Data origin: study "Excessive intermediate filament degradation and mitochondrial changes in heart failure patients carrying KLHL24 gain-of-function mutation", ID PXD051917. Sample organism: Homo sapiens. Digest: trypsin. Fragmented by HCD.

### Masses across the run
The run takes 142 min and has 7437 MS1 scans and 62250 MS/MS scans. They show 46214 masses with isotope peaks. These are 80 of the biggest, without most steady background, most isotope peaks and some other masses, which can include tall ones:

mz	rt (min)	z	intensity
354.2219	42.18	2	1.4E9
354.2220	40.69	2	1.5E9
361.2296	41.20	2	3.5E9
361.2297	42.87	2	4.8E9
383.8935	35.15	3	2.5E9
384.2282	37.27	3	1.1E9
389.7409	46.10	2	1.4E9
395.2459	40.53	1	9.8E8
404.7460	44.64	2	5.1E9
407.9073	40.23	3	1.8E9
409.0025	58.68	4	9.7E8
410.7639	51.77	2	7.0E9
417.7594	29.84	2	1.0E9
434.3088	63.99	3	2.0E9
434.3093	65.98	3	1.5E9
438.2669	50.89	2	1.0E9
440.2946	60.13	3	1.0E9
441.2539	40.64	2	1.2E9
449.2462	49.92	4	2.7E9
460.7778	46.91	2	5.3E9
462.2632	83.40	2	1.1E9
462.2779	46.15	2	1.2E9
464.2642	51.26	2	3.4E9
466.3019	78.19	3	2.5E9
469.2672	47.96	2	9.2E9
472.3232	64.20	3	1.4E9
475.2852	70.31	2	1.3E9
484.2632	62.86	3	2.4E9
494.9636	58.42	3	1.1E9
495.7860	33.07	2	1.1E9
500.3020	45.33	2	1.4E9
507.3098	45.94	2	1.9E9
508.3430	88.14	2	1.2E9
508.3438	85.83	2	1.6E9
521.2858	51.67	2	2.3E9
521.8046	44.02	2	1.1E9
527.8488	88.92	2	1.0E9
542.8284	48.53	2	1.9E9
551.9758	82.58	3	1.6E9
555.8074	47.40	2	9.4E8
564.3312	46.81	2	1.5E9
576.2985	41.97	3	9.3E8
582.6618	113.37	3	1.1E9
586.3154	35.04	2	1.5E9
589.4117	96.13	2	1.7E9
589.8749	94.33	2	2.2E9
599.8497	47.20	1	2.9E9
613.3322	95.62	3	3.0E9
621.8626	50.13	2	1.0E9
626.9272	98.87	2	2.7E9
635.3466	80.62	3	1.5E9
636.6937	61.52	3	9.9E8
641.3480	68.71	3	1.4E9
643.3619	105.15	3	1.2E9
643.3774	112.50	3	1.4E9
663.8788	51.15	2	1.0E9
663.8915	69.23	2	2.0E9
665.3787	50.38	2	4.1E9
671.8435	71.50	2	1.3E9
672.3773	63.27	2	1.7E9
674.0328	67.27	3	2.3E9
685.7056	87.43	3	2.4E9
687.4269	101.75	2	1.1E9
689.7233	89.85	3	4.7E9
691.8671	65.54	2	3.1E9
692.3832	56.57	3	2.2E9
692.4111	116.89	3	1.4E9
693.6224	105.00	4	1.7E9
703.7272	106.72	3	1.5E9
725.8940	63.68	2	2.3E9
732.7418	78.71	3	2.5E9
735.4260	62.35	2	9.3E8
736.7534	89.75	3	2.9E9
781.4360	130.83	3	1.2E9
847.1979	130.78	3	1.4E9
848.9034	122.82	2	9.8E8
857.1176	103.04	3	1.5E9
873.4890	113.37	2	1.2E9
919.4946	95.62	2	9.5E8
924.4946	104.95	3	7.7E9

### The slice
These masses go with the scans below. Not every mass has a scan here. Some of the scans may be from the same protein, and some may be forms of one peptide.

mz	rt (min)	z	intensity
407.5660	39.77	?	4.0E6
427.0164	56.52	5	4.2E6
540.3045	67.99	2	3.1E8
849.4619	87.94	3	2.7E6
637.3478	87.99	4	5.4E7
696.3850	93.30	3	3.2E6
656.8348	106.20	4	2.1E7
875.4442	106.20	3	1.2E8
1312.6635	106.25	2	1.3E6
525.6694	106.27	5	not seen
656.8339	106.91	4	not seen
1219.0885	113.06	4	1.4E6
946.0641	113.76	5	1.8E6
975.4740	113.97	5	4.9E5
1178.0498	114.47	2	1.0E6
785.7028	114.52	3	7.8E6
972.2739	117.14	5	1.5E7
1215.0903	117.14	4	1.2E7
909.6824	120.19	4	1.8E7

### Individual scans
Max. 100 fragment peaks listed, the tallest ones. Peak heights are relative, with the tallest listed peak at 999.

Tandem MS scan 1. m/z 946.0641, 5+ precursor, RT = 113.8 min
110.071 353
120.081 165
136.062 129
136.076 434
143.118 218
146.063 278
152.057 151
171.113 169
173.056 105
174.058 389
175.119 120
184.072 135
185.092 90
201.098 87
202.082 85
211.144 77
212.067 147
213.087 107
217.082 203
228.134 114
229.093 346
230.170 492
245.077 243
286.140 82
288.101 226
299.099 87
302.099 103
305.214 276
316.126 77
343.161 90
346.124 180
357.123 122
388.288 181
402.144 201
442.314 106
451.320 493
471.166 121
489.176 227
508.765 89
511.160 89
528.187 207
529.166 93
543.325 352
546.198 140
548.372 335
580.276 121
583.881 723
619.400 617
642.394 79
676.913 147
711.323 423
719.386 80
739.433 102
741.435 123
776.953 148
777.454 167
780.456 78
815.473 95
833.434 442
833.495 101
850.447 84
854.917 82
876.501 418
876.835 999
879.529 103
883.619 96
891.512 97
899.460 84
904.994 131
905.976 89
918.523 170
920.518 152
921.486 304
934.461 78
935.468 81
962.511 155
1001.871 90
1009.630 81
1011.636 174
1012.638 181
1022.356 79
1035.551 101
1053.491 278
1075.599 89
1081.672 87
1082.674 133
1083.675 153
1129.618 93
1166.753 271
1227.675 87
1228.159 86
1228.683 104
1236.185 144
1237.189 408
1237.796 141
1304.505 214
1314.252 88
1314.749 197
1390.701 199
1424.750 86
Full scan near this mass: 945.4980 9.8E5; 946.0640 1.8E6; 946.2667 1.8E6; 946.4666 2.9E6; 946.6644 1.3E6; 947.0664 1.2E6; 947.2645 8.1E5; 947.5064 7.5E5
Call: [+42.0106]-MNNSGYSDAGLGLGDETDEMPSTEK[+304.2071]DLAEDAPWK[+304.2071]K[+304.2071]
Confidence in the match: strong
Other candidates: none in contention
Assignments:
* 136.076 = Y immonium
* 146.063 = a1
* 174.058 = b1
* 228.134 = GLG internal
* 286.140 = LGD internal
* 288.101 = b2
* 302.099 = GDE internal
* 305.214 = cleaved tag
* 316.126 = NNS internal
* 343.161 = GLGD internal
* 346.124 = DET internal
* 402.144 = b3
* 442.314 = y2²⁺
* 451.320 = y1
* 471.166 = b4-H2O
* 489.176 = b4
* 528.187 = b5-H2O
* 529.166 = b5-NH3
* 546.198 = b5
* 583.881 = y4²⁺
* 619.400 = y5²⁺
* 676.913 = y6²⁺
* 741.435 = y7²⁺
* 776.953 = y8²⁺
* 777.454 = y8²⁺+i
* 833.495 = y9²⁺
* 876.501 = y15³⁺
* 876.835 = y15³⁺+i
* 883.619 = y2
* 962.511 = PSTEK[+304.2071]D internal
* 1022.356 = b10-NH3
* 1166.753 = y4
* 1237.796 = y5
* 1314.252 = y15²⁺
* 1314.749 = y15²⁺+i

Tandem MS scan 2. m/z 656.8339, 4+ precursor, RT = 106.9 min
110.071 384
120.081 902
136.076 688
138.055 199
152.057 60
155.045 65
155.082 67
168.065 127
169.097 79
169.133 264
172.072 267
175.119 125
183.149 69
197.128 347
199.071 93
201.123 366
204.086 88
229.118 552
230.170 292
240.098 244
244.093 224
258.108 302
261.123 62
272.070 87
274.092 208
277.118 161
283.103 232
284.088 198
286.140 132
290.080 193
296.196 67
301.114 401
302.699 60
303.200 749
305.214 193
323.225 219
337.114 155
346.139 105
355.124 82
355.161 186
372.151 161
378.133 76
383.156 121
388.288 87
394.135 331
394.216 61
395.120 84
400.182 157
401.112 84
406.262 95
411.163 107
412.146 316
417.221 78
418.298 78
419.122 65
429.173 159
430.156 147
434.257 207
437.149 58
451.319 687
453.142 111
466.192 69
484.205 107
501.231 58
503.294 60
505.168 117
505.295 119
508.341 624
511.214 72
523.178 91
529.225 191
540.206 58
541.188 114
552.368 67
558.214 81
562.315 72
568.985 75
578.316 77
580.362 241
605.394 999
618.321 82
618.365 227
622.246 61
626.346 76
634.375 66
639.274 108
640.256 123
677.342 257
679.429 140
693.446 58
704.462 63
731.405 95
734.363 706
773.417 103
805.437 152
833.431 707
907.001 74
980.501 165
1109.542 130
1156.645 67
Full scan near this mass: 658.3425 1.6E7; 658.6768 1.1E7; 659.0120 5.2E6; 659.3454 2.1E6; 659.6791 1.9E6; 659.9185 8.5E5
Call: [+304.2071]-EAGDGVFEC[+57.0215]EYYPVVPGK[+304.2071]
Confidence in the match: very strong
Other candidates: none in contention
Assignments:
* 120.081 = F immonium
* 136.076 = Y immonium
* 244.093 = AGD internal
* 296.196 = PVV internal
* 301.114 = AGDG internal
* 303.200 = y3²⁺
* 305.214 = cleaved tag
* 401.112 = EC[+57.0215]E-H2O internal
* 406.262 = a1
* 419.122 = EC[+57.0215]E internal
* 434.257 = b1
* 437.149 = FEC[+57.0215] internal
* 451.319 = y1
* 453.142 = C[+57.0215]EY internal
* 505.295 = b2
* 508.341 = y2
* 562.315 = b3
* 605.394 = y3
* 677.342 = b4
* 704.462 = y4
* 734.363 = b5
* 805.437 = a6
* 833.431 = b6
* 980.501 = b7
* 1109.542 = b8

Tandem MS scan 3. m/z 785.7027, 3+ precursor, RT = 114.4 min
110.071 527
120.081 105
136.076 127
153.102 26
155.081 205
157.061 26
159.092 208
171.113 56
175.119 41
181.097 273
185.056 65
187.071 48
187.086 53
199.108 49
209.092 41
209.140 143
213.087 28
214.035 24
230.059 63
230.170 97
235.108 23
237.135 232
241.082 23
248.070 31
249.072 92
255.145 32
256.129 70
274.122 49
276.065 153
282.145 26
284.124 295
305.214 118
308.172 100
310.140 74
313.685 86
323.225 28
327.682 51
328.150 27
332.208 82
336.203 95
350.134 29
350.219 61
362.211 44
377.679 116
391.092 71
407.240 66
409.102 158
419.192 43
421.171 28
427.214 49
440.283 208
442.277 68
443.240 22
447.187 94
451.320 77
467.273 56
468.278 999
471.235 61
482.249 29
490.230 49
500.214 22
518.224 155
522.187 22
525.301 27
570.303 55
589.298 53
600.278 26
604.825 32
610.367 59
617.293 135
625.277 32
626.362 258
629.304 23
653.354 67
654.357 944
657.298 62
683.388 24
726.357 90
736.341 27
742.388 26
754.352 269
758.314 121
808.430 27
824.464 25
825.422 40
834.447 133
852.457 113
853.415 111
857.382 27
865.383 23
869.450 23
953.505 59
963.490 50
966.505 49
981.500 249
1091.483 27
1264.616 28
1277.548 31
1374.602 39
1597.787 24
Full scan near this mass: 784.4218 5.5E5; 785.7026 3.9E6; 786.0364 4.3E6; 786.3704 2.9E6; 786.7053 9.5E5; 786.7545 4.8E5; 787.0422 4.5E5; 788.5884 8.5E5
Call: [+304.2071]-YWPTEPGEYAVHVIC[+57.0215]DD
Confidence in the match: very strong
Other candidates: none in contention
Assignments:
* 110.071 = H immonium
* 136.076 = Y immonium
* 155.081 = PG internal
* 159.092 = W immonium
* 171.113 = AV internal
* 181.097 = PT-H2O internal
* 187.071 = GE internal
* 199.108 = PT internal
* 209.140 = VH-CO internal
* 235.108 = YA internal
* 237.135 = VH internal
* 248.070 = C[+57.0215]D-CO internal
* 249.072 = y2
* 274.122 = IC[+57.0215] internal
* 276.065 = C[+57.0215]D internal
* 284.124 = EPG internal
* 305.214 = cleaved tag
* 308.172 = AVH internal
* 310.140 = PTE-H2O internal
* 328.150 = PTE internal
* 336.203 = VHV internal
* 350.134 = GEY internal
* 350.219 = HVI internal
* 391.092 = y3-H2O
* 407.240 = AVHV internal
* 409.102 = y3
* 421.171 = GEYA internal
* 440.283 = a1
* 447.187 = PGEY internal
* 468.278 = b1
* 471.235 = YAVH internal
* 518.224 = PGEYA internal
* 522.187 = y4
* 617.293 = PGEYAV internal
* 626.362 = a2
* 654.357 = b2
* 758.314 = y6
* 824.464 = a4
* 834.447 = b4-H2O
* 852.457 = b4
* 857.382 = y7
* 953.505 = a5
* 963.490 = b5-H2O
* 981.500 = b5
* 1091.483 = y9
* 1264.616 = b8
* 1277.548 = y11
* 1374.602 = y12
* 1597.787 = b11

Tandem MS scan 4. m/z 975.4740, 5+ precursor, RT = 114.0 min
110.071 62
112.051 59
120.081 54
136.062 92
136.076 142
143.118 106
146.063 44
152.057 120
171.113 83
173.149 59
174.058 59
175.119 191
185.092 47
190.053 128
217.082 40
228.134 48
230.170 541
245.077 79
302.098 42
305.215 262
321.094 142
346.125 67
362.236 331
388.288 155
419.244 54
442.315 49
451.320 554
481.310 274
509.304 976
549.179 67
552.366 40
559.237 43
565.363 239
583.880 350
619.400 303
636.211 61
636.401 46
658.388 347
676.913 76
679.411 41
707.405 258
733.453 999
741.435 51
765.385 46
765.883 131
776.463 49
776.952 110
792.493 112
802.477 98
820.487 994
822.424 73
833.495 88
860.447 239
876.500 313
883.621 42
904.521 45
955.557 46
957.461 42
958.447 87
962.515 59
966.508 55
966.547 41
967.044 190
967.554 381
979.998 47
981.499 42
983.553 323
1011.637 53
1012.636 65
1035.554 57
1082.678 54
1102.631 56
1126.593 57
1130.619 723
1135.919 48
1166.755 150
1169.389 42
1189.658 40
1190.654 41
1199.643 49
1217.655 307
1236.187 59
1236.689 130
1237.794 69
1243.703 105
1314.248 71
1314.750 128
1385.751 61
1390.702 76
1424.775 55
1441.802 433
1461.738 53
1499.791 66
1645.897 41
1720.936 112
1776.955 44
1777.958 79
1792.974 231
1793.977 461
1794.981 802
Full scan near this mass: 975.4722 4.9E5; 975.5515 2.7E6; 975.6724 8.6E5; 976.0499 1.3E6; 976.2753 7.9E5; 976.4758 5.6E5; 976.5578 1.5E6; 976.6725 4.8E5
Call: [+42.0106]-M[+15.9949]MNNSGYSDAGLGLGDETDEMPSTEK[+304.2071]DLAEDAPWK[+304.2071]K[+304.2071]
Confidence in the match: weak
Other candidates: [+42.0106]-MM[+15.9949]NNSGYSDAGLGLGDETDEMPSTEK[+304.2071]DLAEDAPWK[+304.2071]K[+304.2071] [weak]
Too few site-determining ions to place the modification firmly.
Assignments (first sequence):
* 136.076 = Y immonium
* 190.053 = b1
* 305.215 = cleaved tag
* 321.094 = b2
* 442.315 = y2²⁺
* 451.320 = y1
* 549.179 = b4
* 583.880 = y4²⁺
* 619.400 = y5²⁺
* 636.211 = b5
* 676.913 = y6²⁺
* 741.435 = y7²⁺
* 776.952 = y8²⁺
* 833.495 = y9²⁺
* 876.500 = y15³⁺
* 883.621 = y2
* 1166.755 = y4
* 1169.389 = b11-NH3
* 1237.794 = y5
* 1314.248 = y15²⁺
* 1314.750 = y15²⁺+i
Probable second peptide in the scan: [+304.2071]-GFPTIYFSPANK[+304.2071], charge 2, m/z 975.55; its peaks: b2 509.304, y2 565.363, y3 636.401, b4 707.405, y4 733.453, b5 820.487, y6 967.554, b6 983.553, b7 1130.619, b8 1217.655, y8 1243.703, b10 1385.751, y10 1441.802, b11 1499.791

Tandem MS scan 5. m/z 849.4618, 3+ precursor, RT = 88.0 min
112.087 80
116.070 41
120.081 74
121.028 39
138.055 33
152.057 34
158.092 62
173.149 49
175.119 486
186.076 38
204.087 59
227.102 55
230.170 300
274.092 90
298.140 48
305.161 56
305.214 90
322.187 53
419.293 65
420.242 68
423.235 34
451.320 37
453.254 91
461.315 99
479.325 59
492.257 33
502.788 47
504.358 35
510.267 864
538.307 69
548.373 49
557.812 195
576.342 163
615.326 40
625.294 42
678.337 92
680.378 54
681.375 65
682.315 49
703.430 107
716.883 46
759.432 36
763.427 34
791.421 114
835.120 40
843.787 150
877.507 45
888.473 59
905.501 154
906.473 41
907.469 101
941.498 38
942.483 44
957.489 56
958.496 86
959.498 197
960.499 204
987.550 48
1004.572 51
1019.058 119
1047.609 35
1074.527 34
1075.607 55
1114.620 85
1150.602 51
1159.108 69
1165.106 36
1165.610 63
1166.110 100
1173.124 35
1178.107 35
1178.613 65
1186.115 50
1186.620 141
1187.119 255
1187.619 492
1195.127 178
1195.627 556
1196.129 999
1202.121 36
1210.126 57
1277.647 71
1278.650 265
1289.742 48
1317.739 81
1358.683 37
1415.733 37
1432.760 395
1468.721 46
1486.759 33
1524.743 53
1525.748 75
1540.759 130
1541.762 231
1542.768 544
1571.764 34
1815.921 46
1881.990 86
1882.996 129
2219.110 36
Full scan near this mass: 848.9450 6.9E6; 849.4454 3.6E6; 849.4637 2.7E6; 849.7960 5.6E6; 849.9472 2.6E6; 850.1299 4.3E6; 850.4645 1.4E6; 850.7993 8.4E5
Call: [+304.2071]-RDTVEVALEDK[+304.2071]GDSTFR
Confidence in the match: very strong
Other candidates: none in contention
Assignments:
* 112.087 = R-NH3 immonium
* 120.081 = F immonium
* 158.092 = y1-NH3
* 175.119 = y1
* 305.161 = y2-NH3
* 305.214 = cleaved tag
* 322.187 = y2
* 423.235 = y3
* 453.254 = b5²⁺
* 461.315 = b1
* 492.257 = y4-H2O
* 502.788 = b6²⁺
* 510.267 = y4
* 538.307 = b7²⁺
* 557.812 = y7²⁺
* 576.342 = b2
* 615.326 = y8²⁺
* 625.294 = y5
* 682.315 = y6
* 716.883 = b10²⁺
* 759.432 = b4-NH3
* 843.787 = parent-NH3³⁺
* 877.507 = a5
* 888.473 = b5-NH3
* 905.501 = b5
* 987.550 = b6-NH3
* 1004.572 = b6
* 1019.058 = b13²⁺
* 1047.609 = a7
* 1075.607 = b7
* 1114.620 = y7
* 1289.742 = a9
* 1317.739 = b9
* 1358.683 = y9
* 1415.733 = b10-NH3
* 1432.760 = b10

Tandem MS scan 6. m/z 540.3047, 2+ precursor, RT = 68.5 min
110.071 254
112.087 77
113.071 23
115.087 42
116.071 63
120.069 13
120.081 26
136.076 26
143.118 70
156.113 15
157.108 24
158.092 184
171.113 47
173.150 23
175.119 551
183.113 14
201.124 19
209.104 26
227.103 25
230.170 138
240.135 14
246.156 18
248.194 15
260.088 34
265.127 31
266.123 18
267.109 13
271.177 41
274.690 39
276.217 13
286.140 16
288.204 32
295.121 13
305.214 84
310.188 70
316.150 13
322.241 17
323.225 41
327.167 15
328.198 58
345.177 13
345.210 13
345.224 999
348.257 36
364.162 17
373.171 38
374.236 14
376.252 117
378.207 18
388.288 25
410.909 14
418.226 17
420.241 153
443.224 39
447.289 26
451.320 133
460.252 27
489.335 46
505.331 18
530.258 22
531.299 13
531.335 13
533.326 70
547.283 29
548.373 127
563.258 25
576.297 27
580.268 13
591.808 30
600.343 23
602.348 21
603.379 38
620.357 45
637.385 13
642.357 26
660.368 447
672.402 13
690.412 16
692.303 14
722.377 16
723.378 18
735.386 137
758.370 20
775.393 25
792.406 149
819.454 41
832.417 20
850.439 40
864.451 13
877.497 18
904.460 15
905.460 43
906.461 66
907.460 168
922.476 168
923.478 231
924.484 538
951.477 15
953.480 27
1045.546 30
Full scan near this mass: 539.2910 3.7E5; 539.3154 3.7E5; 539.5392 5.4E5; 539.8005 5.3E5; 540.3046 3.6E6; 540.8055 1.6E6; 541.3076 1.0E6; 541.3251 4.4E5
Call: [+304.2071]-DLSDGLR
Confidence in the match: very strong
Other candidates: none in contention
Assignments:
* 112.087 = R-NH3 immonium
* 143.118 = GL-CO internal
* 157.108 = y1-H2O
* 158.092 = y1-NH3
* 171.113 = GL internal
* 175.119 = y1
* 183.113 = LS-H2O internal
* 201.124 = LS internal
* 260.088 = SDG internal
* 271.177 = y2-NH3
* 286.140 = DGL internal
* 288.204 = y2
* 305.214 = cleaved tag
* 316.150 = LSD internal
* 328.198 = y3-NH3
* 345.224 = y3
* 373.171 = LSDG internal
* 420.241 = b1
* 443.224 = y4-NH3
* 460.252 = y4
* 505.331 = a2
* 530.258 = y5-NH3
* 531.299 = parent-H2O²⁺
* 533.326 = b2
* 547.283 = y5
* 602.348 = b3-H2O
* 620.357 = b3
* 642.357 = y6-H2O
* 660.368 = y6
* 735.386 = b4
* 792.406 = b5

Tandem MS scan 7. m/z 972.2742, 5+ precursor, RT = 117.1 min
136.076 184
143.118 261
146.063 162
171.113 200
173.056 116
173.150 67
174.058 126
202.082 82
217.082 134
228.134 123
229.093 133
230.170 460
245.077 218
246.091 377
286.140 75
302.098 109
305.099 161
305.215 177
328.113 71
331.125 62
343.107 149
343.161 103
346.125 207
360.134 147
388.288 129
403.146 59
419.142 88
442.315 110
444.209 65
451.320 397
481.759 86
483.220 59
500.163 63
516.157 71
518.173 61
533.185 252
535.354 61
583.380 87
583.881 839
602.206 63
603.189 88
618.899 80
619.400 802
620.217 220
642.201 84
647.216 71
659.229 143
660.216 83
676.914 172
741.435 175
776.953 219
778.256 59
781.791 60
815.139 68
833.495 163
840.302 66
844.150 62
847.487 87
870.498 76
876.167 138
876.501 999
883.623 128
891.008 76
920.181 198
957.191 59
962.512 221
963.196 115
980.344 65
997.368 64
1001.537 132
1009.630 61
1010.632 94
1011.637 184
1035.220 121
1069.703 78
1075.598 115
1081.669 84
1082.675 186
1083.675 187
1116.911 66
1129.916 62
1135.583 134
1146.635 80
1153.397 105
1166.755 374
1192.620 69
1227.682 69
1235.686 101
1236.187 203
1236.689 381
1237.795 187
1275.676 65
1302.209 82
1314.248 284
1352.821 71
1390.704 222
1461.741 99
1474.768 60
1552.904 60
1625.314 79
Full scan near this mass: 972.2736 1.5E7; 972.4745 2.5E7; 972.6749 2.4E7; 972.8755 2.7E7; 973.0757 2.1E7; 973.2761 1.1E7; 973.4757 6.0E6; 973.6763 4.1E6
Against scan 1, this peptide measures about 131.05 Da heavier. Shared peaks include that scan's y5, y5²⁺, y6²⁺, y7²⁺, y8²⁺, y9²⁺, y15²⁺ and y15³⁺. Shifted by that mass: scan 1's b2 to 419.142 (b3 here), b3 to 533.185 (b4 here), b4 to 620.217 (b5 here).
Call: [+42.0106]-MMNNSGYSDAGLGLGDETDEMPSTEK[+304.2071]DLAEDAPWK[+304.2071]K[+304.2071]
Confidence in the match: very strong
Other candidates: none in contention
Assignments:
* 136.076 = Y immonium
* 143.118 = GL-CO internal
* 146.063 = a1
* 171.113 = GL internal
* 173.056 = GD internal
* 174.058 = b1
* 202.082 = NS internal
* 217.082 = TD internal
* 228.134 = GLG internal
* 229.093 = NN internal
* 245.077 = DE internal
* 246.091 = MN internal
* 286.140 = LGD internal
* 302.098 = GDE internal
* 305.099 = b2
* 305.215 = cleaved tag
* 328.113 = DET-H2O internal
* 331.125 = SDAG internal
* 343.161 = GLGD internal
* 346.125 = DET internal
* 360.134 = MNN internal
* 403.146 = GDET internal
* 419.142 = b3
* 442.315 = y2²⁺
* 451.320 = y1
* 516.157 = b4-NH3
* 533.185 = b4
* 535.354 = y3²⁺
* 583.881 = y4²⁺
* 602.206 = b5-H2O
* 603.189 = b5-NH3
* 619.400 = y5²⁺
* 620.217 = b5
* 659.229 = b6-H2O
* 660.216 = b6-NH3
* 676.914 = y6²⁺
* 741.435 = y7²⁺
* 776.953 = y8²⁺
* 815.139 = y13³⁺
* 833.495 = y9²⁺
* 840.302 = b7
* 844.150 = y14³⁺
* 847.487 = PSTEK[+304.2071] internal
* 876.501 = y15³⁺
* 883.623 = y2
* 891.008 = y10²⁺
* 920.181 = y16³⁺
* 962.512 = PSTEK[+304.2071]D internal
* 963.196 = y17³⁺
* 1001.537 = y18³⁺
* 1035.220 = y19³⁺
* 1069.703 = y3
* 1135.583 = y22³⁺
* 1153.397 = b11-NH3
* 1166.755 = y4
* 1237.795 = y5
* 1314.248 = y15²⁺
* 1352.821 = y6
* 1552.904 = y8

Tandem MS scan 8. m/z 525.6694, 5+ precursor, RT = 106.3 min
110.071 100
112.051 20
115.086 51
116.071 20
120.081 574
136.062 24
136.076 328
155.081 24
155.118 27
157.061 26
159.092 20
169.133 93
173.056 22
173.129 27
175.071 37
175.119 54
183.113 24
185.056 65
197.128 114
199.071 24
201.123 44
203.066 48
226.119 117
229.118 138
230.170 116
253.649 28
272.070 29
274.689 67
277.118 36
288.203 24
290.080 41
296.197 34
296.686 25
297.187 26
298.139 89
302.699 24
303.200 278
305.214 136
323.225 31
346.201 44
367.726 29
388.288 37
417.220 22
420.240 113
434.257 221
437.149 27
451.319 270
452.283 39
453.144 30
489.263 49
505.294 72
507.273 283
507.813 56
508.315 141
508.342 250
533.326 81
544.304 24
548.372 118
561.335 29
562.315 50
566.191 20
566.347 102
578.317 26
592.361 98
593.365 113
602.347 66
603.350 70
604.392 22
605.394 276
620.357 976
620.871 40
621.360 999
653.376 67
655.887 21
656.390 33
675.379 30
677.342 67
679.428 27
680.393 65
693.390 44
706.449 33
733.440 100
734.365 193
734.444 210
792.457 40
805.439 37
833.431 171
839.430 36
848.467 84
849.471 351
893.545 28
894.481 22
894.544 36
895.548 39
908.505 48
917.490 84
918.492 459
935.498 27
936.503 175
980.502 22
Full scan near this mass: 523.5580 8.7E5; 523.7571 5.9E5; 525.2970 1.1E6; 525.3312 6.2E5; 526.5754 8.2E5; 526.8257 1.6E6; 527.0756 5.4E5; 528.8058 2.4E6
Same neutral mass as scan 2, in a different charge state. Shared peaks include that scan's b4, b5, b6, b7, y1, y2, y3 and y3²⁺.
Call: [+304.2071]-EAGDGVFEC[+57.0215]EYYPVVPGK[+304.2071]
Confidence in the match: very strong
Other candidates: none in contention
Assignments:
* 120.081 = F immonium
* 136.076 = Y immonium
* 296.197 = PVV internal
* 303.200 = y3²⁺
* 305.214 = cleaved tag
* 434.257 = b1
* 437.149 = FEC[+57.0215] internal
* 451.319 = y1
* 453.144 = C[+57.0215]EY internal
* 505.294 = b2
* 508.342 = y2
* 544.304 = b3-H2O
* 562.315 = b3
* 566.191 = FEC[+57.0215]E internal
* 605.394 = y3
* 677.342 = b4
* 734.365 = b5
* 805.439 = a6
* 833.431 = b6
* 980.502 = b7

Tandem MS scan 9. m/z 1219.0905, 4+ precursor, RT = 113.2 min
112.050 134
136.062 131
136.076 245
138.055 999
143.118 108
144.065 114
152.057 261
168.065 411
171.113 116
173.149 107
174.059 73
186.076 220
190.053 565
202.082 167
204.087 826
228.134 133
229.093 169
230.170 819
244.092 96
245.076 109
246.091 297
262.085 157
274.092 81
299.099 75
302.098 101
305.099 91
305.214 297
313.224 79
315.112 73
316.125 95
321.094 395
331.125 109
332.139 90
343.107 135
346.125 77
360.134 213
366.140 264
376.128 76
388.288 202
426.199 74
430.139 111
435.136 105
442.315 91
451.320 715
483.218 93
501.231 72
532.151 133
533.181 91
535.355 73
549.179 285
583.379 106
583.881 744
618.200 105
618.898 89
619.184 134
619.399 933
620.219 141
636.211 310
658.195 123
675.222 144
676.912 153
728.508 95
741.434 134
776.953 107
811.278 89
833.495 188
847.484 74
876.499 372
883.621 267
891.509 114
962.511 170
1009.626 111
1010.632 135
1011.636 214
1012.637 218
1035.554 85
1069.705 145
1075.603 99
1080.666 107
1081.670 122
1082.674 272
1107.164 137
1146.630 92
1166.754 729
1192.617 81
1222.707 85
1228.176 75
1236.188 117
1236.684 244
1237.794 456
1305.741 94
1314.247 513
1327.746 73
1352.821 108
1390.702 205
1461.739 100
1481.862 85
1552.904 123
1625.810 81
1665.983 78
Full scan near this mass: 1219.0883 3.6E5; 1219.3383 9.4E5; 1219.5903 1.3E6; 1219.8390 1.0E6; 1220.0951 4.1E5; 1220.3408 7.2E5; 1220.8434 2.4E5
Call: [+42.0106]-M[+15.9949]MNNSGYSDAGLGLGDETDEMPSTEK[+304.2071]DLAEDAPWK[+304.2071]K[+304.2071]
Confidence in the match: weak
Other candidates: [+42.0106]-MM[+15.9949]NNSGYSDAGLGLGDETDEMPSTEK[+304.2071]DLAEDAPWK[+304.2071]K[+304.2071] [weak]
Too few site-determining ions to place the modification firmly.
Assignments (first sequence):
* 136.076 = Y immonium
* 143.118 = GL-CO internal
* 171.113 = GL internal
* 190.053 = b1
* 202.082 = NS internal
* 228.134 = GLG internal
* 229.093 = NN internal
* 244.092 = DAG internal
* 245.076 = DE internal
* 246.091 = MN internal
* 302.098 = GDE internal
* 305.214 = cleaved tag
* 316.125 = NNS internal
* 321.094 = b2
* 331.125 = SDAG internal
* 346.125 = DET internal
* 360.134 = MNN internal
* 435.136 = b3
* 442.315 = y2²⁺
* 451.320 = y1
* 532.151 = b4-NH3
* 535.355 = y3²⁺
* 549.179 = b4
* 583.881 = y4²⁺
* 618.200 = b5-H2O
* 619.184 = b5-NH3
* 619.399 = y5²⁺
* 636.211 = b5
* 675.222 = b6-H2O
* 676.912 = y6²⁺
* 741.434 = y7²⁺
* 776.953 = y8²⁺
* 833.495 = y9²⁺
* 847.484 = PSTEK[+304.2071] internal
* 876.499 = y15³⁺
* 883.621 = y2
* 962.511 = PSTEK[+304.2071]D internal
* 1069.705 = y3
* 1107.164 = y11²⁺
* 1166.754 = y4
* 1237.794 = y5
* 1305.741 = y15-NH3²⁺
* 1314.247 = y15²⁺
* 1352.821 = y6
* 1481.862 = y7
* 1552.904 = y8
* 1665.983 = y9

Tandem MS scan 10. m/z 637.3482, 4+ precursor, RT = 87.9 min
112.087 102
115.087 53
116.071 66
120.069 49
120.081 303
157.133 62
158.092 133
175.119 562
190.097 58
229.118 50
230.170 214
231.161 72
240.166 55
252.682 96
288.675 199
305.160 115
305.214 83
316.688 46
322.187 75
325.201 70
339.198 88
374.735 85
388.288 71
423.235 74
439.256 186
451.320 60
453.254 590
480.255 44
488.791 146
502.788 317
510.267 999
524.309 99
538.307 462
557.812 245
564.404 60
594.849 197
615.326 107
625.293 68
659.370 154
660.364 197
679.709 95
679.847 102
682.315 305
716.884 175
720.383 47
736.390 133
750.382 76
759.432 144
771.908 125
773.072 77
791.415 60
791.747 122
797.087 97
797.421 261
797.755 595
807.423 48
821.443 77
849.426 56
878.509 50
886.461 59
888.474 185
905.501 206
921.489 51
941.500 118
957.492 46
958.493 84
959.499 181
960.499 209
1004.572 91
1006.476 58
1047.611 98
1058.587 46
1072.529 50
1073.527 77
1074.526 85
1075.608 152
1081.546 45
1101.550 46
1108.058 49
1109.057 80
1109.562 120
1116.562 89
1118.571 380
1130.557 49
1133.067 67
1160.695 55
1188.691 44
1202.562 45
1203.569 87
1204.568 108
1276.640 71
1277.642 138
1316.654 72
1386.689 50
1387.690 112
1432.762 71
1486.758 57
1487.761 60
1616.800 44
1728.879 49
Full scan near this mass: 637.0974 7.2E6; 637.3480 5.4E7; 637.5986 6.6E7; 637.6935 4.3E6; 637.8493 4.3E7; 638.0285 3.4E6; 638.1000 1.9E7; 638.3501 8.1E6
The same neutral mass as scan 5, at another charge and at about the same time. Shared peaks include scan 5's y1, y2, y3, y4, y5, y6, y7²⁺ and y8²⁺.
Call: [+304.2071]-RDTVEVALEDK[+304.2071]GDSTFR
Confidence in the match: very strong
Other candidates: none in contention
Assignments:
* 112.087 = R-NH3 immonium
* 120.081 = F immonium
* 158.092 = y1-NH3
* 175.119 = y1
* 229.118 = VE internal
* 231.161 = b1²⁺
* 288.675 = b2²⁺
* 305.160 = y2-NH3
* 305.214 = cleaved tag
* 322.187 = y2
* 339.198 = b3²⁺
* 423.235 = y3
* 453.254 = b5²⁺
* 502.788 = b6²⁺
* 510.267 = y4
* 538.307 = b7²⁺
* 557.812 = y7²⁺
* 594.849 = b8²⁺
* 615.326 = y8²⁺
* 625.293 = y5
* 659.370 = b9²⁺
* 660.364 = b3-NH3
* 679.709 = b13³⁺
* 679.847 = y9²⁺
* 682.315 = y6
* 716.884 = b10²⁺
* 720.383 = DK[+304.2071]GD internal
* 736.390 = y10²⁺
* 759.432 = b4-NH3
* 771.908 = y11²⁺
* 821.443 = y12²⁺
* 888.474 = b5-NH3
* 905.501 = b5
* 1004.572 = b6
* 1047.611 = a7
* 1058.587 = b7-NH3
* 1075.608 = b7
* 1160.695 = a8
* 1188.691 = b8
* 1432.762 = b10

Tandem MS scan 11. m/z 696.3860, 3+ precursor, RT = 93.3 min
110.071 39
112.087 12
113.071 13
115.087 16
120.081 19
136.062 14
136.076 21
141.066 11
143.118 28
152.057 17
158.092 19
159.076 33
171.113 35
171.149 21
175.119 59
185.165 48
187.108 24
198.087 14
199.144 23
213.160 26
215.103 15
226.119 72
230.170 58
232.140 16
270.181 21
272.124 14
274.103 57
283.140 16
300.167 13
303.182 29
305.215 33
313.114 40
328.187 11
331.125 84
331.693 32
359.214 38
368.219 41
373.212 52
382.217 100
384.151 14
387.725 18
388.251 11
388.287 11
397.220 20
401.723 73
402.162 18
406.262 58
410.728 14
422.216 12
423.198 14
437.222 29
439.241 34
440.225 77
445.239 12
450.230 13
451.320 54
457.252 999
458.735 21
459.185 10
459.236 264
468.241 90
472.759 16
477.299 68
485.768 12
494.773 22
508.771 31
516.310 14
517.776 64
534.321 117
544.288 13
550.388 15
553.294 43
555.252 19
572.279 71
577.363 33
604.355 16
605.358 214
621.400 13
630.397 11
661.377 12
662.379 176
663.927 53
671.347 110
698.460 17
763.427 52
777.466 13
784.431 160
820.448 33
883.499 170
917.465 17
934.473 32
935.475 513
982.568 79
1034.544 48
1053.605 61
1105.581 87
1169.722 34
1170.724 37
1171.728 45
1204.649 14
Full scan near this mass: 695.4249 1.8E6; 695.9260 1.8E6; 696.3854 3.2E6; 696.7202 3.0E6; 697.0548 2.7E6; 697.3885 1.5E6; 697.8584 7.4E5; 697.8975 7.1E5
Call: [+304.2071]-TAGAGTGDVAVVIVDPQGR
Confidence in the match: very strong
Other candidates: none in contention
Assignments:
* 112.087 = R-NH3 immonium
* 141.066 = GT-H2O internal
* 143.118 = VA-CO internal
* 158.092 = y1-NH3
* 159.076 = GT internal
* 171.113 = VA internal
* 171.149 = VV-CO internal
* 175.119 = y1
* 185.165 = VI-CO internal
* 187.108 = DV-CO internal
* 199.144 = VV internal
* 213.160 = VI internal
* 215.103 = DV internal
* 226.119 = PQ internal
* 232.140 = y2
* 270.181 = VAV internal
* 272.124 = GDV internal
* 274.103 = TGD internal
* 283.140 = PQG internal
* 305.215 = cleaved tag
* 328.187 = IVD internal
* 331.125 = GTGD internal
* 406.262 = b1
* 439.241 = y4-H2O
* 440.225 = y4-NH3
* 457.252 = y4
* 477.299 = b2
* 516.310 = b3-H2O
* 534.321 = b3
* 555.252 = y5-NH3
* 572.279 = y5
* 577.363 = a4
* 605.358 = b4
* 662.379 = b5
* 671.347 = y6
* 763.427 = b6
* 784.431 = y7
* 820.448 = b7
* 883.499 = y8
* 917.465 = b8-H2O
* 935.475 = b8
* 982.568 = y9
* 1034.544 = b9
* 1053.605 = y10
* 1105.581 = b10
* 1204.649 = b11

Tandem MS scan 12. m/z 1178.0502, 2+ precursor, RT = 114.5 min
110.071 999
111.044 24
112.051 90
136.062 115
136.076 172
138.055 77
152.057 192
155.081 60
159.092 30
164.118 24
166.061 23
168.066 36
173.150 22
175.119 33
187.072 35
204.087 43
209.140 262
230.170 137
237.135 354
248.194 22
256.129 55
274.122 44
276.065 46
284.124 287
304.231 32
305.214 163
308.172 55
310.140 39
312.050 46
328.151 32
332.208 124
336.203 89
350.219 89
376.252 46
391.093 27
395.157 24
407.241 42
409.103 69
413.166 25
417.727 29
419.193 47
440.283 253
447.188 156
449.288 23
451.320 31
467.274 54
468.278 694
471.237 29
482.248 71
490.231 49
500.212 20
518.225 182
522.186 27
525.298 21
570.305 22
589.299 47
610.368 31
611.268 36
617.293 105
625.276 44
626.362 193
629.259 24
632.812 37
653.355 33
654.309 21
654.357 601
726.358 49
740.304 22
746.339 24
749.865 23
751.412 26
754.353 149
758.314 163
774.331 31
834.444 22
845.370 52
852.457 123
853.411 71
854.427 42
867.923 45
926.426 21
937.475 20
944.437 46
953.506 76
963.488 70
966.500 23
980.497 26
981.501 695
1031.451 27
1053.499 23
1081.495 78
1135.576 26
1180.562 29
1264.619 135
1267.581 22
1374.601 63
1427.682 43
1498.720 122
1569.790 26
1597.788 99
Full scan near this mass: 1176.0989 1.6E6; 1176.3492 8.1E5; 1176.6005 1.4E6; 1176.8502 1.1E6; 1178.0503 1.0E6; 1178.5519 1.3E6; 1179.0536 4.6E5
The same neutral mass as scan 3, at another charge and at about the same time. Shared peaks include scan 3's b4, b5, b8, b11, y3, y4, y6 and y12.
Call: [+304.2071]-YWPTEPGEYAVHVIC[+57.0215]DD
Confidence in the match: very strong
Other candidates: none in contention
Assignments:
* 110.071 = H immonium
* 136.076 = Y immonium
* 155.081 = PG internal
* 159.092 = W immonium
* 187.072 = GE internal
* 209.140 = VH-CO internal
* 237.135 = VH internal
* 274.122 = IC[+57.0215] internal
* 276.065 = C[+57.0215]D internal
* 284.124 = EPG internal
* 305.214 = cleaved tag
* 308.172 = AVH internal
* 310.140 = PTE-H2O internal
* 328.151 = PTE internal
* 336.203 = VHV internal
* 350.219 = HVI internal
* 391.093 = y3-H2O
* 407.241 = AVHV internal
* 409.103 = y3
* 413.166 = EPGE internal
* 440.283 = a1
* 447.188 = PGEY internal
* 449.288 = VHVI internal
* 468.278 = b1
* 471.237 = YAVH internal
* 518.225 = PGEYA internal
* 522.186 = y4
* 611.268 = PTEPGE internal
* 617.293 = PGEYAV internal
* 626.362 = a2
* 654.357 = b2
* 740.304 = y6-H2O
* 751.412 = b3
* 758.314 = y6
* 834.444 = b4-H2O
* 852.457 = b4
* 867.923 = b12²⁺
* 953.506 = a5
* 963.488 = b5-H2O
* 981.501 = b5
* 1135.576 = b7
* 1264.619 = b8
* 1374.601 = y12
* 1427.682 = b9
* 1498.720 = b10
* 1569.790 = a11
* 1597.788 = b11

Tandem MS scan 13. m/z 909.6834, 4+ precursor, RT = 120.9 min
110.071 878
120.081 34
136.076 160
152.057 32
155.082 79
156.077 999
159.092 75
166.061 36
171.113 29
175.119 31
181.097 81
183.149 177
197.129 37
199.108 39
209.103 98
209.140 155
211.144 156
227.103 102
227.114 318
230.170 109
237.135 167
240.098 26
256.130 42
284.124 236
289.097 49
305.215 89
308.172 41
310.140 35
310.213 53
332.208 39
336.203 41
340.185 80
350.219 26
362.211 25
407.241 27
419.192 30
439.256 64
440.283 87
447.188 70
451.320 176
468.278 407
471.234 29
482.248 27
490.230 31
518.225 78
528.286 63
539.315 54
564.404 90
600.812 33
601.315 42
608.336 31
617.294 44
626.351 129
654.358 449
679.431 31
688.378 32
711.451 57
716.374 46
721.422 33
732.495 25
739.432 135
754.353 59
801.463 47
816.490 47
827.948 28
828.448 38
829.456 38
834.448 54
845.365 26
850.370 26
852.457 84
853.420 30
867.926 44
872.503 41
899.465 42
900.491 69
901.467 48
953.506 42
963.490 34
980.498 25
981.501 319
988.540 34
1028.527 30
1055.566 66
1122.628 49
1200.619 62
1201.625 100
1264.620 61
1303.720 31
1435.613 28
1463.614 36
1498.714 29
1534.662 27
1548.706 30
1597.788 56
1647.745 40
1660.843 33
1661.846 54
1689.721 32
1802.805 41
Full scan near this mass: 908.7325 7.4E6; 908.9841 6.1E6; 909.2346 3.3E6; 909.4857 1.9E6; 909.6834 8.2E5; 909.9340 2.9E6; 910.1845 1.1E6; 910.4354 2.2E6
Compared with scan 3, the neutral mass is about 1280.62 Da heavier. The peaks in common include that scan's b1, b2, b4, b5, b8 and b11. Moved by the same mass: that scan's y3 to 1689.721 (y14 here), y4 to 1802.805 (y15 here).
Call: [+304.2071]-YWPTEPGEYAVHVIC[+57.0215]DDEDIRDSPFIAH
Confidence in the match: strong
Other candidates: none in contention
Assignments:
* 110.071 = H immonium
* 120.081 = F immonium
* 136.076 = Y immonium
* 155.082 = PG internal
* 156.077 = y1
* 159.092 = W immonium
* 171.113 = AV internal
* 181.097 = PT-H2O internal
* 199.108 = PT internal
* 209.103 = y2-H2O
* 209.140 = VH-CO internal
* 227.103 = EP internal
* 227.114 = y2
* 237.135 = VH internal
* 284.124 = EPG internal
* 305.215 = cleaved tag
* 308.172 = AVH internal
* 336.203 = VHV internal
* 350.219 = HVI internal
* 407.241 = AVHV internal
* 440.283 = a1
* 447.188 = PGEY internal
* 468.278 = b1
* 471.234 = YAVH internal
* 518.225 = PGEYA internal
* 528.286 = y9²⁺
* 617.294 = PGEYAV internal
* 654.358 = b2
* 834.448 = b4-H2O
* 845.365 = y14²⁺
* 852.457 = b4
* 867.926 = b12²⁺
* 953.506 = a5
* 963.490 = b5-H2O
* 981.501 = b5
* 1055.566 = y9
* 1264.620 = b8
* 1498.714 = b10
* 1597.788 = b11
* 1689.721 = y14
* 1802.805 = y15

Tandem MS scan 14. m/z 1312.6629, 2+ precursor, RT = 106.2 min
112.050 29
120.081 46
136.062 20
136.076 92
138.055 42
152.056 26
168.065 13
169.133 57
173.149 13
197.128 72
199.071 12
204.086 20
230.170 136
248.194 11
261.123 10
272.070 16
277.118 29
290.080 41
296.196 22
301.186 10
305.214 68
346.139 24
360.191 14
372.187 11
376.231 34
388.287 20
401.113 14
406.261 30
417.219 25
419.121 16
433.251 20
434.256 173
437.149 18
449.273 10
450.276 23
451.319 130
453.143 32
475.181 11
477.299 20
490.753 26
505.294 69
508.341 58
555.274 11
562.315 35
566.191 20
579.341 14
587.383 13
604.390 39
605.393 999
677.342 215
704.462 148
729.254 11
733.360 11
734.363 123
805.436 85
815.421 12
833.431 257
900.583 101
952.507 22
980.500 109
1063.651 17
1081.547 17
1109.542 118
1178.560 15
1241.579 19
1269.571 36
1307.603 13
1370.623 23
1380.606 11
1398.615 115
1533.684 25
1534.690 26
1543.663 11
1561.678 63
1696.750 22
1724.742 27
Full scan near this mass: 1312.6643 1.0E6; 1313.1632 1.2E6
Same neutral mass as scan 8, in a different charge state and at about the same time. Shared peaks include that scan's b3, b4, b5, b6, b7, y1, y2 and y3.
Call: [+304.2071]-EAGDGVFEC[+57.0215]EYYPVVPGK[+304.2071]
Confidence in the match: very strong
Other candidates: none in contention
Assignments:
* 120.081 = F immonium
* 136.076 = Y immonium
* 169.133 = PV-CO internal
* 197.128 = PV internal
* 261.123 = YP internal
* 272.070 = EC[+57.0215]-H2O internal
* 277.118 = FE internal
* 290.080 = EC[+57.0215] internal
* 296.196 = PVV internal
* 305.214 = cleaved tag
* 360.191 = YPV internal
* 401.113 = EC[+57.0215]E-H2O internal
* 406.261 = a1
* 419.121 = EC[+57.0215]E internal
* 434.256 = b1
* 437.149 = FEC[+57.0215] internal
* 451.319 = y1
* 453.143 = C[+57.0215]EY internal
* 477.299 = a2
* 505.294 = b2
* 508.341 = y2
* 562.315 = b3
* 566.191 = FEC[+57.0215]E internal
* 587.383 = y3-H2O
* 605.393 = y3
* 677.342 = b4
* 704.462 = y4
* 734.363 = b5
* 805.436 = a6
* 815.421 = b6-H2O
* 833.431 = b6
* 900.583 = y6
* 952.507 = a7
* 980.500 = b7
* 1063.651 = y7
* 1081.547 = a8
* 1109.542 = b8
* 1241.579 = a9
* 1269.571 = b9
* 1370.623 = a10
* 1380.606 = b10-H2O
* 1398.615 = b10
* 1533.684 = a11
* 1534.690 = a11+i
* 1543.663 = b11-H2O
* 1561.678 = b11
* 1696.750 = a12
* 1724.742 = b12

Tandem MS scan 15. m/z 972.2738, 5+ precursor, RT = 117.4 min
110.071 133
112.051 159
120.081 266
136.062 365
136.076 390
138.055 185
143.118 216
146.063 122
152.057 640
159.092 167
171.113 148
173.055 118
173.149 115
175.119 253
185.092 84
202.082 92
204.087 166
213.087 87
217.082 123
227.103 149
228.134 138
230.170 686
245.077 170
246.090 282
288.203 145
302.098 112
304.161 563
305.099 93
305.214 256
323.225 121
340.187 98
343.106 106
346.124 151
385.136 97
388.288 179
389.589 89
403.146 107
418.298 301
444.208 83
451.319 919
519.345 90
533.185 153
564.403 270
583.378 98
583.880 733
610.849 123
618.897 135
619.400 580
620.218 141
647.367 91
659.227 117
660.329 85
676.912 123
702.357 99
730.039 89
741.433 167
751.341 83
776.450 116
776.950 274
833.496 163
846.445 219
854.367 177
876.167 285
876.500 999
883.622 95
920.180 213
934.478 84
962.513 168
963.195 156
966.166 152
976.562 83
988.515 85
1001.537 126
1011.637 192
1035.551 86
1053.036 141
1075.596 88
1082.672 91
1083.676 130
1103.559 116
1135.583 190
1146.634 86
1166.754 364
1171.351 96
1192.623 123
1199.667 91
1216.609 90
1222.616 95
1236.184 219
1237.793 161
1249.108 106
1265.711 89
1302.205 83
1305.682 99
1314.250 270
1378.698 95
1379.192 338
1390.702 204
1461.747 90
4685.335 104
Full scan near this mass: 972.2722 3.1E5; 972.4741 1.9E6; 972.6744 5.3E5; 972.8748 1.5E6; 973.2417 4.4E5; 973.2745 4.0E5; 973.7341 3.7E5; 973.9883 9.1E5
Same precursor as scan 7 and at about the same time. Recurring here: that scan's y8²⁺, y9²⁺, y15²⁺, y15³⁺, y16³⁺, y17³⁺, y18³⁺ and y22³⁺.
Call: [+42.0106]-MMNNSGYSDAGLGLGDETDEMPSTEK[+304.2071]DLAEDAPWK[+304.2071]K[+304.2071]
Confidence in the match: strong
Other candidates: none in contention
Assignments:
* 136.076 = Y immonium
* 146.063 = a1
* 159.092 = W immonium
* 228.134 = GLG internal
* 302.098 = GDE internal
* 305.099 = b2
* 305.214 = cleaved tag
* 346.124 = DET internal
* 389.589 = y4³⁺
* 403.146 = GDET internal
* 451.319 = y1
* 533.185 = b4
* 583.880 = y4²⁺
* 619.400 = y5²⁺
* 620.218 = b5
* 659.227 = b6-H2O
* 676.912 = y6²⁺
* 741.433 = y7²⁺
* 776.950 = y8²⁺
* 833.496 = y9²⁺
* 876.500 = y15³⁺
* 883.622 = y2
* 920.180 = y16³⁺
* 962.513 = PSTEK[+304.2071]D internal
* 963.195 = y17³⁺
* 1001.537 = y18³⁺
* 1135.583 = y22³⁺
* 1166.754 = y4
* 1237.793 = y5
* 1265.711 = y14²⁺
* 1314.250 = y15²⁺

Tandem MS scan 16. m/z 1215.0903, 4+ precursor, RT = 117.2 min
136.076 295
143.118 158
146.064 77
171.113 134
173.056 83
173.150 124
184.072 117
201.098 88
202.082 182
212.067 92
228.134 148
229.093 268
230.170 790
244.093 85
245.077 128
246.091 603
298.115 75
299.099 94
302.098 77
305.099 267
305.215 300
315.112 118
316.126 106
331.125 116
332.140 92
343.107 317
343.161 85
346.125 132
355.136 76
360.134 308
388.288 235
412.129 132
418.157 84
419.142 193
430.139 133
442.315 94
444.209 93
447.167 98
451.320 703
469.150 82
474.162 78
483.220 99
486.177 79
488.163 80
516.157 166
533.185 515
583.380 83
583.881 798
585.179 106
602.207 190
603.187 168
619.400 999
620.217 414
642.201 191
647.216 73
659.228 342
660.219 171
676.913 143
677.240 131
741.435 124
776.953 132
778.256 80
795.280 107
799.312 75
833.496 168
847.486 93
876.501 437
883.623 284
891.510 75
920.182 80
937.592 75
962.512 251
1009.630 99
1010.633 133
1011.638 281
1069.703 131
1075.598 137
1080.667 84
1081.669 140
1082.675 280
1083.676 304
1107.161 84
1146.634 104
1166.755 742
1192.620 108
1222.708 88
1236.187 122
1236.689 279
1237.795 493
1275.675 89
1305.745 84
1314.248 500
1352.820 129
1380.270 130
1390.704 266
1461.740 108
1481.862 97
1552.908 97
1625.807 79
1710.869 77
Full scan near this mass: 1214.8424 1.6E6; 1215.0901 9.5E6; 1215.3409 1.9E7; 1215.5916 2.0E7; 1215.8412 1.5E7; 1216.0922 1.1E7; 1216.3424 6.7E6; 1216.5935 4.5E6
The same neutral mass as scan 15, in a different charge state and at about the same time. Shared peaks include that scan's y5²⁺, y6²⁺, y7²⁺, y8²⁺, y9²⁺, y15²⁺, y15³⁺ and y16³⁺.
Call: [+42.0106]-MMNNSGYSDAGLGLGDETDEMPSTEK[+304.2071]DLAEDAPWK[+304.2071]K[+304.2071]
Confidence in the match: strong
Other candidates: none in contention
Assignments:
* 136.076 = Y immonium
* 143.118 = GL-CO internal
* 146.064 = a1
* 171.113 = GL internal
* 173.056 = GD internal
* 184.072 = NS-H2O internal
* 201.098 = NN-CO internal
* 202.082 = NS internal
* 228.134 = GLG internal
* 229.093 = NN internal
* 244.093 = DAG internal
* 245.077 = DE internal
* 246.091 = MN internal
* 298.115 = NNS-H2O internal
* 302.098 = GDE internal
* 305.099 = b2
* 305.215 = cleaved tag
* 316.126 = NNS internal
* 331.125 = SDAG internal
* 343.161 = GLGD internal
* 346.125 = DET internal
* 360.134 = MNN internal
* 419.142 = b3
* 442.315 = y2²⁺
* 447.167 = MNNS internal
* 451.320 = y1
* 516.157 = b4-NH3
* 533.185 = b4
* 583.881 = y4²⁺
* 602.207 = b5-H2O
* 603.187 = b5-NH3
* 619.400 = y5²⁺
* 620.217 = b5
* 659.228 = b6-H2O
* 660.219 = b6-NH3
* 676.913 = y6²⁺
* 677.240 = b6
* 741.435 = y7²⁺
* 776.953 = y8²⁺
* 833.496 = y9²⁺
* 847.486 = PSTEK[+304.2071] internal
* 876.501 = y15³⁺
* 883.623 = y2
* 920.182 = y16³⁺
* 962.512 = PSTEK[+304.2071]D internal
* 1069.703 = y3
* 1107.161 = y11²⁺
* 1166.755 = y4
* 1237.795 = y5
* 1305.745 = y15-NH3²⁺
* 1314.248 = y15²⁺
* 1352.820 = y6
* 1481.862 = y7
* 1552.908 = y8

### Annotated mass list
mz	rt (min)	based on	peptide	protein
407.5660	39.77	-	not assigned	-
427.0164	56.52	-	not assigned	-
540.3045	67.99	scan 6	[+304.2071]-DLSDGLR	FLNC (or a close relative)
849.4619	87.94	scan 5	[+304.2071]-RDTVEVALEDK[+304.2071]GDSTFR	FLNC
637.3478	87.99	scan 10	[+304.2071]-RDTVEVALEDK[+304.2071]GDSTFR	FLNC
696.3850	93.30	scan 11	[+304.2071]-TAGAGTGDVAVVIVDPQGR	FLNC
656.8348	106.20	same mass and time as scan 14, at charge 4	[+304.2071]-EAGDGVFEC[+57.0215]EYYPVVPGK[+304.2071]	FLNC
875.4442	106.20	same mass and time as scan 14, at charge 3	[+304.2071]-EAGDGVFEC[+57.0215]EYYPVVPGK[+304.2071]	FLNC
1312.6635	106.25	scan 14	[+304.2071]-EAGDGVFEC[+57.0215]EYYPVVPGK[+304.2071]	FLNC
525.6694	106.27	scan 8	[+304.2071]-EAGDGVFEC[+57.0215]EYYPVVPGK[+304.2071]	FLNC
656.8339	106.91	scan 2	[+304.2071]-EAGDGVFEC[+57.0215]EYYPVVPGK[+304.2071]	FLNC
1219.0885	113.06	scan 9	[+42.0106]-M[+15.9949]MNNSGYSDAGLGLGDETDEMPSTEK[+304.2071]DLAEDAPWK[+304.2071]K[+304.2071] (site uncertain)	FLNC
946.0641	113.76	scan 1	[+42.0106]-MNNSGYSDAGLGLGDETDEMPSTEK[+304.2071]DLAEDAPWK[+304.2071]K[+304.2071]	FLNC
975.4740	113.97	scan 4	[+42.0106]-M[+15.9949]MNNSGYSDAGLGLGDETDEMPSTEK[+304.2071]DLAEDAPWK[+304.2071]K[+304.2071] (site uncertain)	FLNC
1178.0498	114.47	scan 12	[+304.2071]-YWPTEPGEYAVHVIC[+57.0215]DD	FLNC
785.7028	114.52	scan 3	[+304.2071]-YWPTEPGEYAVHVIC[+57.0215]DD	FLNC
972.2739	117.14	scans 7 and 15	[+42.0106]-MMNNSGYSDAGLGLGDETDEMPSTEK[+304.2071]DLAEDAPWK[+304.2071]K[+304.2071]	FLNC
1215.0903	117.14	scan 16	[+42.0106]-MMNNSGYSDAGLGLGDETDEMPSTEK[+304.2071]DLAEDAPWK[+304.2071]K[+304.2071]	FLNC
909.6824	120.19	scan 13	[+304.2071]-YWPTEPGEYAVHVIC[+57.0215]DDEDIRDSPFIAH	FLNC

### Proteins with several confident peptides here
- Scans 1, 2, 3, 4, 5, 6, 7, 8, 9, 10, 11, 12, 13, 14, 15 and 16: 8 peptides of Filamin-C (FLNC, Q14315). These scans cover residues 1-36, 63-69, 402-437, 527-544 and 630-657 of its 2725 residues. 1 of the peptides could also come from a close relative.